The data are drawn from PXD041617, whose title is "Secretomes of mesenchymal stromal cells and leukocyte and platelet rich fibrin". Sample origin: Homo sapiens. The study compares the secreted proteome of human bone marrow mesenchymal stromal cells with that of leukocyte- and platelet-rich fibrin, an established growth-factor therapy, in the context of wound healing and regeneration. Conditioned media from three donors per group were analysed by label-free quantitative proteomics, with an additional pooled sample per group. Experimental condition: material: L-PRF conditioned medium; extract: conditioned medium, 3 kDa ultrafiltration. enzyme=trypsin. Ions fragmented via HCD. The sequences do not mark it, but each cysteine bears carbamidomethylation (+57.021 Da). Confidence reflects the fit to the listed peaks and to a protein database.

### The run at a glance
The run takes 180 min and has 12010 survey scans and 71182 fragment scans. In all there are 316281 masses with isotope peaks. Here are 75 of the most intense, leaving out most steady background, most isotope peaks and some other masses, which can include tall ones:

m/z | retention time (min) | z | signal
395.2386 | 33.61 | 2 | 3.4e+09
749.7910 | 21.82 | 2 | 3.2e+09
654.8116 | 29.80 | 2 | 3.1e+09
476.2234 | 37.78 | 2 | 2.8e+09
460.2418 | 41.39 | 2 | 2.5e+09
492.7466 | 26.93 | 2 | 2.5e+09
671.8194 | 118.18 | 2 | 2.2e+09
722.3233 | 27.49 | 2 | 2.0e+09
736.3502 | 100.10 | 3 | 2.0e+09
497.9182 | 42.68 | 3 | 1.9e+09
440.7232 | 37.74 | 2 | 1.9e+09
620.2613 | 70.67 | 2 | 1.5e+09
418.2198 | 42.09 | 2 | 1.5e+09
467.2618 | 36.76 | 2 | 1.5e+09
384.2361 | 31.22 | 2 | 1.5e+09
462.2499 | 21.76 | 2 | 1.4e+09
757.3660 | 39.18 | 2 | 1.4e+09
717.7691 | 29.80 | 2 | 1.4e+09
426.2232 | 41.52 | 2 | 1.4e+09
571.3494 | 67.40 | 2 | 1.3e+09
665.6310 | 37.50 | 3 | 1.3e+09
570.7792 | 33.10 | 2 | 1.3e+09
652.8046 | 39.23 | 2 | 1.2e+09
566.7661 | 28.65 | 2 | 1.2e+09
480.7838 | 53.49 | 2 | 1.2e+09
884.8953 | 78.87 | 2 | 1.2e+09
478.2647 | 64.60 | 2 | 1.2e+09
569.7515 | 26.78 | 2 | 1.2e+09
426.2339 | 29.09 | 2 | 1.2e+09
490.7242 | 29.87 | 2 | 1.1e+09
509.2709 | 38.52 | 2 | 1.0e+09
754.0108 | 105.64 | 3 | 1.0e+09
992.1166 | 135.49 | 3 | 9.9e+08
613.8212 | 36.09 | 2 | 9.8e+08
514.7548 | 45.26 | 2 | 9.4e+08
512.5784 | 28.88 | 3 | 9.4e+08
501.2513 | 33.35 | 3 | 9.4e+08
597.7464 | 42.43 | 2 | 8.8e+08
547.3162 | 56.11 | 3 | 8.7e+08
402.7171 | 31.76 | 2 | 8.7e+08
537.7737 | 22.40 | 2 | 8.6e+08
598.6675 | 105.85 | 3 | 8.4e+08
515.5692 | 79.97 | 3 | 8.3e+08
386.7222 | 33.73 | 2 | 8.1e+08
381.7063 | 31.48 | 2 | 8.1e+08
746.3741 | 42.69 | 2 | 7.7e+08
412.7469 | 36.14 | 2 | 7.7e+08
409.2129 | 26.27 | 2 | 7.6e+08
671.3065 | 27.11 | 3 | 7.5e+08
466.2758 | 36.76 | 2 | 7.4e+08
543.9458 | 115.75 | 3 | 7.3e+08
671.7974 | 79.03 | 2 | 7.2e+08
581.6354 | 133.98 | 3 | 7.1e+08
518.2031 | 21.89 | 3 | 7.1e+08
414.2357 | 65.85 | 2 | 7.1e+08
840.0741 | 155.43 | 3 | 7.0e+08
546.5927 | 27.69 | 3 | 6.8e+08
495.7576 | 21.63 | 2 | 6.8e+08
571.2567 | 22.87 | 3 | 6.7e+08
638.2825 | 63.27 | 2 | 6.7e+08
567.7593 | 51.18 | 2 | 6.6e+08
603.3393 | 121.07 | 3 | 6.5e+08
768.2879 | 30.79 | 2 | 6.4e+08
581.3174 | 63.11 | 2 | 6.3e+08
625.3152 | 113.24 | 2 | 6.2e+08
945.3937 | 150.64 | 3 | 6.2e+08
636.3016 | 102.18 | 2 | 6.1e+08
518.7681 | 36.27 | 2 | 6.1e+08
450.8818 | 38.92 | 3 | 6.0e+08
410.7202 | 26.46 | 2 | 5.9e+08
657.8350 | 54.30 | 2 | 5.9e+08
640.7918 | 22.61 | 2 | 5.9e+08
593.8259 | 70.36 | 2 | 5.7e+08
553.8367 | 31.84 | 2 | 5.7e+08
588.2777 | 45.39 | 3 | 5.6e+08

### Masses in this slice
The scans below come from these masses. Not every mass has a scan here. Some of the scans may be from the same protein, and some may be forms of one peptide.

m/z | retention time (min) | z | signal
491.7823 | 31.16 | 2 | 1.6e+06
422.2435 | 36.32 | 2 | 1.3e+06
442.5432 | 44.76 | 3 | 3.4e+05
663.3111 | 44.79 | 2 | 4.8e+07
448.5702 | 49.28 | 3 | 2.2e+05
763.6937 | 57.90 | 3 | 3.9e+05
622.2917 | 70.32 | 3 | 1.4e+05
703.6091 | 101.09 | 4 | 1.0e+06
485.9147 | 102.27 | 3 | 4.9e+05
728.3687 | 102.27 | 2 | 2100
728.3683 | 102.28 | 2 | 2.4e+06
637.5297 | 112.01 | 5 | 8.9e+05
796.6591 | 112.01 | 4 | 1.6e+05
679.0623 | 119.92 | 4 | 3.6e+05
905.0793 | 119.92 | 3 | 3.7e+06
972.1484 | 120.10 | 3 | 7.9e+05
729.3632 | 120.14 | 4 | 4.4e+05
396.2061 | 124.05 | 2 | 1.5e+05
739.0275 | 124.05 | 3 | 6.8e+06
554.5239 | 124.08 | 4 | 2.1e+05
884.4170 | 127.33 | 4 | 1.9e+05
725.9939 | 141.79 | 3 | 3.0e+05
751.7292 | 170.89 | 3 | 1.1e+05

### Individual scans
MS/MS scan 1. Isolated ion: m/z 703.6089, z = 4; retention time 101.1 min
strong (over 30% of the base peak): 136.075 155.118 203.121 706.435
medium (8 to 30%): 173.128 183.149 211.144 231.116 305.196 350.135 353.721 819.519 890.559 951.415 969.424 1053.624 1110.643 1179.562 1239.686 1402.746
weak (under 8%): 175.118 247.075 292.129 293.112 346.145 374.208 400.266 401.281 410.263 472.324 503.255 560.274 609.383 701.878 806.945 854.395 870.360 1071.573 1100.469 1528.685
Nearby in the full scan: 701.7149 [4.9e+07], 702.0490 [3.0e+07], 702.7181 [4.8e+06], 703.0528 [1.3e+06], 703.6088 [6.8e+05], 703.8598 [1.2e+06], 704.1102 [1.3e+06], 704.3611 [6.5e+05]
Marked peaks:
y1+ +R	175.118
y4+ +AIL	472.324
y5+ +H	609.383
y5++	305.196
y6+ +P	706.435
y6++	353.721
y7+ +L	819.519
y7++	410.263
y8+ +A	890.559
y9+ +Y	1053.624
y10+ +G	1110.643
y11+ +E	1239.686
y12+ +Y	1402.746
y12++	701.878
y14++ +PI	806.945
b2+ +VM	231.116
b3+ +D	346.145
b11+	1100.469
a2+	203.121
internal PI-CO	183.149
internal PI	211.144
internal MD	247.075
internal GYA	292.129
internal YE	293.112
internal YEG	350.135
internal PIY	374.208
internal PIYEG	560.274
imm Y	136.075
Best candidate: VMDSGDGVTHTVPIYEGYALPHAILR, probability 99%
Protein: Actin, cytoplasmic 2 (ACTG1, P63261) (or a close relative)

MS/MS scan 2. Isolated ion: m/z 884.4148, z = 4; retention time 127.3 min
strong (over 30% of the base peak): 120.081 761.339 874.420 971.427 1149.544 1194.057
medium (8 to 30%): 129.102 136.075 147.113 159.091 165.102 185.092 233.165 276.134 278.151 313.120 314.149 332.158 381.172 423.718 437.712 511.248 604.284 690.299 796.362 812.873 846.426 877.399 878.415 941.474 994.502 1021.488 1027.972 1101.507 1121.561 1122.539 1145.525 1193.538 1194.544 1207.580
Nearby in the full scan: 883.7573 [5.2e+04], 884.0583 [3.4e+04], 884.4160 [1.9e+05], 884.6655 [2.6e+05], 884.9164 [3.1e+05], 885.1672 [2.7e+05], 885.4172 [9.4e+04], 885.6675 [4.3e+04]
Marked peaks:
y1+ +K	147.113
y2+ +M	278.151
y8+	941.474
y10+ +HE	1207.580
y10++	604.284
y14++	812.873
y15++ +E	877.399
y17++ +GM	971.427
y18++ +L	1027.972
y19++ +F	1101.507
y21++ +PS	1193.538
b5+	690.299
b6+ +A	761.339
b6++	381.172
b7+ +L	874.420
b7++	437.712
b8+ +F	1021.488
b8++	511.248
b9+ +Q	1149.544
y1-H2O+	129.102
a7+	846.426
internal PS	185.092
internal FQ	276.134
internal PSF-H2O	314.149
internal PSF	332.158
imm F	120.081
Best candidate: FRCPEALFQPSFLGMESCGIHETTFNSIMK, probability 90%
Protein: Actin, cytoplasmic 2 (ACTG1, P63261) (or a close relative)

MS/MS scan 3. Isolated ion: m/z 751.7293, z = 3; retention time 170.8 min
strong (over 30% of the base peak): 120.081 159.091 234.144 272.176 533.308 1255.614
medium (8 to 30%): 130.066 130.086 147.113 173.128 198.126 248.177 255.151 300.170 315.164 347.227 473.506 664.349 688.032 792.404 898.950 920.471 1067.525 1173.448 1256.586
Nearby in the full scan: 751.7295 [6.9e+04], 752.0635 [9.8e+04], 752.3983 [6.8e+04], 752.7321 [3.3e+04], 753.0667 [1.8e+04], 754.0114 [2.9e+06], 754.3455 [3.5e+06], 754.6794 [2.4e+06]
Marked peaks:
y1+ +K	147.113
y2+ +S	234.144
y3+ +I	347.227
y4+ +W	533.308
y5+ +M	664.349
y6+ +Q	792.404
y7+ +Q	920.471
y8+ +F	1067.525
y10+ +ST	1255.614
b2+ +WI	300.170
y1-NH3+	130.086
a2+	272.176
internal IGGS	315.164
imm F	120.081
imm W	159.091
Best candidate: WIGGSILASLSTFQQMWISK, probability 99%
Protein: Actin, cytoplasmic 2 (ACTG1, P63261) (or a close relative)

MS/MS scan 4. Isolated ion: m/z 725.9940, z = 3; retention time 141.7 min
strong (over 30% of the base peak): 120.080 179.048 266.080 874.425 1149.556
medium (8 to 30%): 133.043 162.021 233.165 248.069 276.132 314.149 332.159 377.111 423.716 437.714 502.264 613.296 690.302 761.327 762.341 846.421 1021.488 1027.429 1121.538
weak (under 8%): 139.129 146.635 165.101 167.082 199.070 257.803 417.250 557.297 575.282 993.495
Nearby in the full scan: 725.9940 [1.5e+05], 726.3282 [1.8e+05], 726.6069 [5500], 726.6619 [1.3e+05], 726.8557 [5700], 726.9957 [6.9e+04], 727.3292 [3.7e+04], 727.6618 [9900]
Against scan 2, the neutral mass is about 1358.67 Da lighter. The peaks in common include scan 2's b5+, b6+, b7+, b7++, b8+ and b9+.
Marked peaks:
y1+ +C	179.048
y2+ +S	266.080
y9+	1027.429
b5+	690.302
b6+ +A	761.327
b7+ +L	874.425
b7++	437.714
b8+ +F	1021.488
b9+ +Q	1149.556
b9++	575.282
y2-H2O+	248.069
y3-H2O+	377.111
a8+	993.495
internal FQ	276.132
internal PSF-H2O	314.149
internal PSF	332.159
internal PSFLG	502.264
imm F	120.080
imm C(cam)	133.043
Best candidate: FRCPEALFQPSFLGMESC, probability 90%
Protein: Actin, cytoplasmic 2 (ACTG1, P63261) (or a close relative)

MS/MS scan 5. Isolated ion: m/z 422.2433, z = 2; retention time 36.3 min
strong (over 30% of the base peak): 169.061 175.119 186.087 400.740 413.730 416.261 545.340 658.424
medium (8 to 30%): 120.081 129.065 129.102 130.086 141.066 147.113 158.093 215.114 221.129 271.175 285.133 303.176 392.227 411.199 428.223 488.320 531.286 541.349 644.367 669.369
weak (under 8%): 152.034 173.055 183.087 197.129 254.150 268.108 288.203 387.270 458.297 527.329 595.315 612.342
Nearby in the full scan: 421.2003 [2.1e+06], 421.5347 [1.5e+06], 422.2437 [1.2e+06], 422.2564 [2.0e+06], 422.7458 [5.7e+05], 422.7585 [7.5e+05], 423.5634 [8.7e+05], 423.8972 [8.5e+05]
Marked peaks:
y1+ +R	175.119
y3+ +AG	303.176
y4+ +L	416.261
y5+ +D	531.286
y6+ +L	644.367
b3+ +[Carbamyl]-RLD	428.223
b5+ +LA	612.342
b6+ +G	669.369
y1-NH3+	158.093
y2-NH3+	215.114
b3-NH3+	411.199
b5-NH3+	595.315
p-NH3++	413.730
Best candidate: [Carbamyl]-RLDLAGR, probability 75%; or [Carbamyl]-RLDIAGR, probability 10%
Leucine and isoleucine cannot be told apart here.
Protein: Actin, cytoplasmic 2 (ACTG1, P63261) (or a close relative)

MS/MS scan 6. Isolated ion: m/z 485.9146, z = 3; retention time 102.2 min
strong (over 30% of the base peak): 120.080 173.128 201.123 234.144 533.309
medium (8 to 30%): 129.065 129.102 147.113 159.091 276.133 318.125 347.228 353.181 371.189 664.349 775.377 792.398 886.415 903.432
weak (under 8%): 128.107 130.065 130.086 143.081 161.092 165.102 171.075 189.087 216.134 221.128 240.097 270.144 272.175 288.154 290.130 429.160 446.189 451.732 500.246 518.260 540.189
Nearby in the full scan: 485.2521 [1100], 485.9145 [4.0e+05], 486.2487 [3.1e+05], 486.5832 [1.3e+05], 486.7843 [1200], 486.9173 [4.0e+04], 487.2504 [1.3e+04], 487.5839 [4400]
Relative to scan 3, the neutral mass is about 797.44 Da lighter. Shared peaks include scan 3's y1+, y2+, y3+, y4+ and y5+.
Marked peaks:
y1+ +K	147.113
y2+ +S	234.144
y3+ +I	347.228
y4+ +W	533.309
y5+ +M	664.349
b2+ +SL	201.123
b3+ +S	288.154
y1-H2O+	129.102
y1-NH3+	130.086
y2-H2O+	216.134
y7-NH3+	903.432
y7-H2O++	451.732
b3-H2O+	270.144
b4-H2O+	371.189
b5-H2O+	518.260
a2+	173.128
internal ST-CO	161.092
internal ST-H2O	171.075
internal ST	189.087
internal FQ	276.133
internal MW-CO	290.130
internal MW	318.125
internal QMW	446.189
imm F	120.080
imm W	159.091
Best candidate: SLSTFQQMWISK, probability 99%
Protein: Actin, cytoplasmic 2 (ACTG1, P63261) (or a close relative)

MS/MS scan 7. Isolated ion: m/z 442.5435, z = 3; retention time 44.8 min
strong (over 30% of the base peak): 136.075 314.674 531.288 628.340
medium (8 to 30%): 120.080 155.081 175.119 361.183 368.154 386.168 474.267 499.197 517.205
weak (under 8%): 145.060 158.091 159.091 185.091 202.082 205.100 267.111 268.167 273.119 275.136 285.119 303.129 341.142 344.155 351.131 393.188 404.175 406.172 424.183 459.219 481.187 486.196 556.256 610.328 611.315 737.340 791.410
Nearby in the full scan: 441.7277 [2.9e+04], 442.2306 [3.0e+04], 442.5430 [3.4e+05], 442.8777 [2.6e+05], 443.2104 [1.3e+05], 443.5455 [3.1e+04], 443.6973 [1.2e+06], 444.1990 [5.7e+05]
Marked peaks:
y1+ +R	175.119
y3+ +AD	361.183
y4+ +I	474.267
y5+ +G	531.288
y6+ +P	628.340
y6++	314.674
y7+ +Y	791.410
b2+ +SG	145.060
b3+ +G	202.082
b4+ +T	303.129
b5+ +T	404.175
y1-NH3+	158.091
y2-NH3+	273.119
y3-NH3+	344.155
y6-H2O+	610.328
y6-NH3+	611.315
b4-H2O+	285.119
b5-H2O+	386.168
b6-H2O+	517.205
a4+	275.136
internal PG	155.081
internal PGI	268.167
imm Y	136.075
Best candidate: SGGTTMYPGIADR, probability 99%
Protein: Actin, cytoplasmic 2 (ACTG1, P63261) (or a close relative)

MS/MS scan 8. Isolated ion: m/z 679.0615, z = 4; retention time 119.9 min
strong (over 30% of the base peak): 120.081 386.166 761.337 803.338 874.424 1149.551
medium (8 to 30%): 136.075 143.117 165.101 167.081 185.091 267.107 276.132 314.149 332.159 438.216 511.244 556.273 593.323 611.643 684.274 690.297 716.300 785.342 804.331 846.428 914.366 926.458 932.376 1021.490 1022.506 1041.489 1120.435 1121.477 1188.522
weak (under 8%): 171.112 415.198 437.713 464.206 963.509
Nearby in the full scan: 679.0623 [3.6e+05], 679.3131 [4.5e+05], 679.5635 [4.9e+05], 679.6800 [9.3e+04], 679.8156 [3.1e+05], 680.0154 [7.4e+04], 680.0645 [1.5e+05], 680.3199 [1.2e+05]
Compared with scan 4, the neutral mass is about 537.26 Da heavier. The peaks in common include that scan's b5+, b6+, b7+, b7++, b8+ and b9+. Shifted by that mass: that scan's y1+ to 716.300 (y6+ here), y2+ to 803.338 (y7+ here).
Marked peaks:
y3+ +HET	386.166
y5+ +GI	556.273
y6+ +C	716.300
y7+ +S	803.338
y8+ +E	932.376
y10+ +GM	1120.435
b3+ +FRC	464.206
b5+ +PE	690.297
b6+ +A	761.337
b7+ +L	874.424
b7++	437.713
b8+ +F	1021.490
b8++	511.244
b9+ +Q	1149.551
y8-H2O+	914.366
a7+	846.428
internal LG-CO	143.117
internal PS-H2O	167.081
internal LG	171.112
internal PS	185.091
internal HE	267.107
internal FQ	276.132
internal PSF-H2O	314.149
internal PSF	332.159
imm F	120.081
Best candidate: FRCPEALFQPSFLGMESCGIHET, probability 99%
Protein: Actin, cytoplasmic 2 (ACTG1, P63261) (or a close relative)

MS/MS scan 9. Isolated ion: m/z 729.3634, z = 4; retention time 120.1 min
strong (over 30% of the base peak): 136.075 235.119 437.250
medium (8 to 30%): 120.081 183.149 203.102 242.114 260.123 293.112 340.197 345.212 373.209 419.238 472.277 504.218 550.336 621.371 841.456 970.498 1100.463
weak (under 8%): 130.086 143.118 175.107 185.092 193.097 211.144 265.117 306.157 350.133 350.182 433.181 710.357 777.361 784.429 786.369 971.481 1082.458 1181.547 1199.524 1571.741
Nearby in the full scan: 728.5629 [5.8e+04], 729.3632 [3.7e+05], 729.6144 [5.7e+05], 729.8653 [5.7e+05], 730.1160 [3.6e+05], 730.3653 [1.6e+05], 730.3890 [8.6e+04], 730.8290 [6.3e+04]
Marked peaks:
y3+ +HAI	340.197
y4+ +P	437.250
y5+ +L	550.336
y6+ +A	621.371
y7+ +Y	784.429
y8+ +G	841.456
y9+ +E	970.498
b2+ +TT	203.102
b3+ +G	260.123
b4+ +I	373.209
b5+ +V	472.277
b16+	1571.741
b16++	786.369
y4-H2O+	419.238
b2-H2O+	185.092
b3-H2O+	242.114
b16-H2O++	777.361
a2+	175.107
a4+	345.212
internal PI-CO	183.149
internal PI	211.144
internal PH	235.119
internal YE-CO	265.117
internal YE	293.112
internal PHA	306.157
internal YEG	350.133
imm Y	136.075
Best candidate: TTGIVMDSGDGVTHTVPIYEGYALPHAI, probability 90%
Protein: Actin, cytoplasmic 2 (ACTG1, P63261) (or a close relative)

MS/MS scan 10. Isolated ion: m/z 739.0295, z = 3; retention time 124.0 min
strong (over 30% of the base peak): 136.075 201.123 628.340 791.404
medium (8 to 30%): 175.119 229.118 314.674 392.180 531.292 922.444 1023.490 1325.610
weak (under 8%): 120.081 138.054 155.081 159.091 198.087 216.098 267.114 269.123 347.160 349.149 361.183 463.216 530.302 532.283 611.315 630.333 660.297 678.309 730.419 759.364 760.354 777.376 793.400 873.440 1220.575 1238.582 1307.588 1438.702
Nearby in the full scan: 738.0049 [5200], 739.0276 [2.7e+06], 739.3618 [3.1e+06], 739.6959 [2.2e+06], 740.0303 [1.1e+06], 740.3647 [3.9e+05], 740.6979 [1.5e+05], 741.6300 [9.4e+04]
Against scan 7, this peptide measures about 889.46 Da heavier. The peaks in common include scan 7's y1+, y3+, y5+, y6+, y6++ and y7+.
Marked peaks:
y1+ +R	175.119
y3+ +AD	361.183
y5+ +GI	531.292
y6+ +P	628.340
y6++	314.674
y7+ +Y	791.404
y8+ +M	922.444
y9+ +T	1023.490
y12+ +GGT	1238.582
y13+ +S	1325.610
y14+ +L	1438.702
b2+ +DL	229.118
b3+ +Y	392.180
b4+ +A	463.216
b6+ +NT	678.309
b7+ +V	777.376
y6-NH3+	611.315
y12-H2O+	1220.575
b6-H2O+	660.297
b7-H2O+	759.364
b7-NH3+	760.354
b8-NH3+	873.440
a2+	201.123
internal PG	155.081
internal NT-H2O	198.087
internal NT	216.098
internal YAN	349.149
imm Y	136.075
Best candidate: DLYANTVLSGGTTMYPGIADR, probability 99%
Protein: Actin, cytoplasmic 2 (ACTG1, P63261) (or a close relative)

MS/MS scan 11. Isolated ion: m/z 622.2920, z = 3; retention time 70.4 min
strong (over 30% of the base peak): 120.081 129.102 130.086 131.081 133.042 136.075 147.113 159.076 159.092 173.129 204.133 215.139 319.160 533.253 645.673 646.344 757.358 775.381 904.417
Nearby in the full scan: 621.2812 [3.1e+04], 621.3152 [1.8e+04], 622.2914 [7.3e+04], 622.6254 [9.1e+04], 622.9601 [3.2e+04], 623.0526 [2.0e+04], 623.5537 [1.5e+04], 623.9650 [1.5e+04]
Marked peaks:
y1+ +K	147.113
y2+ +G	204.133
y3+ +D	319.160
y5+ +DV	533.253
y6+ +I	646.344
y7+ +E	775.381
y8+ +E	904.417
b2+ +SA	159.076
y1-H2O+	129.102
y1-NH3+	130.086
y7-H2O+	757.358
a2+	131.081
imm C(cam)	133.042
Best candidate: SASATGNVCIEEIDVDGK, probability 90%
Protein: Lamin-B1 (LMNB1, P20700)

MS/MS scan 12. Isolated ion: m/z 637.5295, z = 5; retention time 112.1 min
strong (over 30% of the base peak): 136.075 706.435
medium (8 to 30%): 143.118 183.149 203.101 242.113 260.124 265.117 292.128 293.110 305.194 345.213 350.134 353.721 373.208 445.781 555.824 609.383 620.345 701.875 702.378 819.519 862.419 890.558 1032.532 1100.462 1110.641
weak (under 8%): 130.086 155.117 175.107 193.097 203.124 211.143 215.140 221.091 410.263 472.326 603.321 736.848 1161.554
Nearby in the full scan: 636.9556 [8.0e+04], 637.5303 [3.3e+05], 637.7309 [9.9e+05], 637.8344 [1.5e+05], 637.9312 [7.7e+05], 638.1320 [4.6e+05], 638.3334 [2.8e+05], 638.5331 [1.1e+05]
Relative to scan 9, this peptide measures about 269.19 Da heavier. Recurring here: scan 9's b2+, b3+ and b4+. Shifted by that mass: that scan's y3+ to 609.383 (y5+ here), y4+ to 706.435 (y6+ here), y5+ to 819.519 (y7+ here), y6+ to 890.558 (y8+ here), y8+ to 1110.641 (y10+ here).
Marked peaks:
y4+	472.326
y5+ +H	609.383
y5++	305.194
y6+ +P	706.435
y6++	353.721
y7+ +L	819.519
y7++	410.263
y8+ +A	890.558
y8++	445.781
y10+ +GY	1110.641
y10++	555.824
y11++ +E	620.345
y12++ +Y	701.875
b2+ +TT	203.101
b3+ +G	260.124
b4+ +I	373.208
b6+ +VM	603.321
b3-H2O+	242.113
a2+	175.107
a4+	345.213
internal PI-CO	183.149
internal GY-CO	193.097
internal PI	211.143
internal GY	221.091
internal GYA	292.128
internal YEG	350.134
imm Y	136.075
y12++ 13C	702.378
Best candidate: TTGIVMDSGDGVTHTVPIYEGYALPHAILR, probability 90%
Protein: Actin, cytoplasmic 2 (ACTG1, P63261) (or a close relative)

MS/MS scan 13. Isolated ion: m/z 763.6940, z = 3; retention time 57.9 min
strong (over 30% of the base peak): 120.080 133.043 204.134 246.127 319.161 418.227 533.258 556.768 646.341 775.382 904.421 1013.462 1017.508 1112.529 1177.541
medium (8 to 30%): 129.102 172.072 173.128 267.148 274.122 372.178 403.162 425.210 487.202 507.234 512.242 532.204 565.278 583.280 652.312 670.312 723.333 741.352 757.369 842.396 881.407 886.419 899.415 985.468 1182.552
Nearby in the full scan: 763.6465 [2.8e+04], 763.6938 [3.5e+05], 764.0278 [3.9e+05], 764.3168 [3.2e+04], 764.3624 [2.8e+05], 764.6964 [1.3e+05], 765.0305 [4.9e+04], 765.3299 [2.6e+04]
Compared with scan 11, the neutral mass is about 424.21 Da heavier. Shared peaks include that scan's y2+, y3+, y5+, y6+, y7+ and y8+. Shifted by that mass: that scan's b2+ to 583.280 (b6+ here).
Marked peaks:
y2+ +GK	204.134
y3+ +D	319.161
y4+ +V	418.227
y5+ +D	533.258
y6+ +I	646.341
y7+ +E	775.382
y8+ +E	904.421
y9+ +I	1017.508
y10+ +C	1177.541
b4+	425.210
b5+ +S	512.242
b6+ +A	583.280
b7+ +S	670.312
b8+ +A	741.352
b9+ +T	842.396
b10+ +G	899.415
b11+ +N	1013.462
b11++	507.234
b12+ +V	1112.529
b12++	556.768
y1-H2O+	129.102
y7-H2O+	757.369
y8-H2O+	886.419
b6-H2O+	565.278
b7-H2O+	652.312
b8-H2O+	723.333
b10-H2O+	881.407
a2+	173.128
a11+	985.468
internal GN	172.072
internal CI-CO	246.127
internal CI	274.122
internal IEE	372.178
internal CIE	403.162
internal EEID	487.202
internal CIEE	532.204
imm C(cam)	133.043
Best candidate: SISHSASATGNVCIEEIDVDGK, probability 99%
Protein: Lamin-B1 (LMNB1, P20700)

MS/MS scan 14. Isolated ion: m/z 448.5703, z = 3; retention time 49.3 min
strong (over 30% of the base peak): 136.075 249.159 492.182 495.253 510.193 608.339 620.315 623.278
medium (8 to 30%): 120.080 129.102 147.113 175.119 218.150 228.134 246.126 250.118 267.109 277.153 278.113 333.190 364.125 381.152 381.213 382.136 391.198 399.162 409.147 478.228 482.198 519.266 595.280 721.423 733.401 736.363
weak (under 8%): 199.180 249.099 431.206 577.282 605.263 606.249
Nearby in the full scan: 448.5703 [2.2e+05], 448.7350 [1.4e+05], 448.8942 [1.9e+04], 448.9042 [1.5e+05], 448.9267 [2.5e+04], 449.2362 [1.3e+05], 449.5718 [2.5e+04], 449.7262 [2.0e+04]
Marked peaks:
y1+ +K	147.113
y2+ +A	218.150
y3+ +Y	381.213
y4+ +N	495.253
y5+ +L	608.339
y6+ +L	721.423
b2+ +EH	267.109
b3+ +D	382.136
b4+ +Q	510.193
b5+ +L	623.278
b6+ +L	736.363
y1-H2O+	129.102
y4-NH3+	478.228
b2-H2O+	249.099
b3-H2O+	364.125
b4-H2O+	492.182
b5-H2O+	605.263
b5-NH3+	606.249
a4+	482.198
a5+	595.280
internal LN	228.134
internal NY-CO	250.118
internal NY	278.113
internal HDQ	381.152
internal LNY	391.198
imm Y	136.075
Best candidate: EHDQLLLNYAK, probability 99%
Protein: Lamin-B1 (LMNB1, P20700)

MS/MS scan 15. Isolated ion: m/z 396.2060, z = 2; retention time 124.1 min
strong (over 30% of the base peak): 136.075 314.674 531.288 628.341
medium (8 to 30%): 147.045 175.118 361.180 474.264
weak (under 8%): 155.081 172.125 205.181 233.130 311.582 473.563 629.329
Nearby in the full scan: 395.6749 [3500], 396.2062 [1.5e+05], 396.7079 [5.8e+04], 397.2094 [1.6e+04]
Compared with scan 7, the neutral mass is about 534.21 Da lighter. The peaks in common include that scan's y1+, y3+, y4+, y5+, y6+ and y6++.
Marked peaks:
y1+ +R	175.118
y3+ +AD	361.180
y4+ +I	474.264
y5+ +G	531.288
y6+ +P	628.341
y6++	314.674
a2+	233.130
internal PG	155.081
imm Y	136.075
Best candidate: YPGIADR, probability 99%
Protein: Actin, cytoplasmic 2 (ACTG1, P63261) (or a close relative)

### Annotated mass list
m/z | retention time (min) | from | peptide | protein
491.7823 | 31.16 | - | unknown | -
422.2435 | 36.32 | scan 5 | [Carbamyl]-RLDLAGR (I or L uncertain) | ACTG1 (or a close relative)
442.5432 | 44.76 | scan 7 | SGGTTMYPGIADR | ACTG1 (or a close relative)
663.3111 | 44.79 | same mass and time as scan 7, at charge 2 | SGGTTMYPGIADR | ACTG1 (or a close relative)
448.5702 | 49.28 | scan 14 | EHDQLLLNYAK | LMNB1
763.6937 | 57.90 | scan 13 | SISHSASATGNVCIEEIDVDGK | LMNB1
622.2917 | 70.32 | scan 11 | SASATGNVCIEEIDVDGK | LMNB1
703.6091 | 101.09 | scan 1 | VMDSGDGVTHTVPIYEGYALPHAILR | ACTG1 (or a close relative)
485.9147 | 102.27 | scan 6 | SLSTFQQMWISK | ACTG1 (or a close relative)
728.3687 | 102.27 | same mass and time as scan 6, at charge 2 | SLSTFQQMWISK | ACTG1 (or a close relative)
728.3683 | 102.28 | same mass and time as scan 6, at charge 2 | SLSTFQQMWISK | ACTG1 (or a close relative)
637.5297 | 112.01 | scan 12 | TTGIVMDSGDGVTHTVPIYEGYALPHAILR | ACTG1 (or a close relative)
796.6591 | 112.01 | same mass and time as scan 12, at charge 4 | TTGIVMDSGDGVTHTVPIYEGYALPHAILR | ACTG1 (or a close relative)
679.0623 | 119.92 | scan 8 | FRCPEALFQPSFLGMESCGIHET | ACTG1 (or a close relative)
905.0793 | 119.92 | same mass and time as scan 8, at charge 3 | FRCPEALFQPSFLGMESCGIHET | ACTG1 (or a close relative)
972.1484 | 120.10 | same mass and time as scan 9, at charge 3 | TTGIVMDSGDGVTHTVPIYEGYALPHAI | ACTG1 (or a close relative)
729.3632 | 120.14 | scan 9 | TTGIVMDSGDGVTHTVPIYEGYALPHAI | ACTG1 (or a close relative)
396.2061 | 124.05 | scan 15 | YPGIADR | ACTG1 (or a close relative)
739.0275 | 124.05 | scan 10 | DLYANTVLSGGTTMYPGIADR | ACTG1 (or a close relative)
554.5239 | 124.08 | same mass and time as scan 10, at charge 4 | DLYANTVLSGGTTMYPGIADR | ACTG1 (or a close relative)
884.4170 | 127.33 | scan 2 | FRCPEALFQPSFLGMESCGIHETTFNSIMK | ACTG1 (or a close relative)
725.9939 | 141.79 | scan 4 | FRCPEALFQPSFLGMESC | ACTG1 (or a close relative)
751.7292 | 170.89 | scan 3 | WIGGSILASLSTFQQMWISK | ACTG1 (or a close relative)

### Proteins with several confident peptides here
- Scans 1, 2, 3, 4, 5, 6, 7, 8, 9, 10, 12 and 15: 12 peptides of Actin, cytoplasmic 2 (ACTG1, P63261). These scans cover residues 148-183, 255-284, 292-312 and 340-359 of its 375 residues. Each could also come from a close relative.
- Scans 11, 13 and 14: 3 peptides of Lamin-B1 (LMNB1, P20700). These scans cover residues 113-123 and 431-452 of its 586 residues.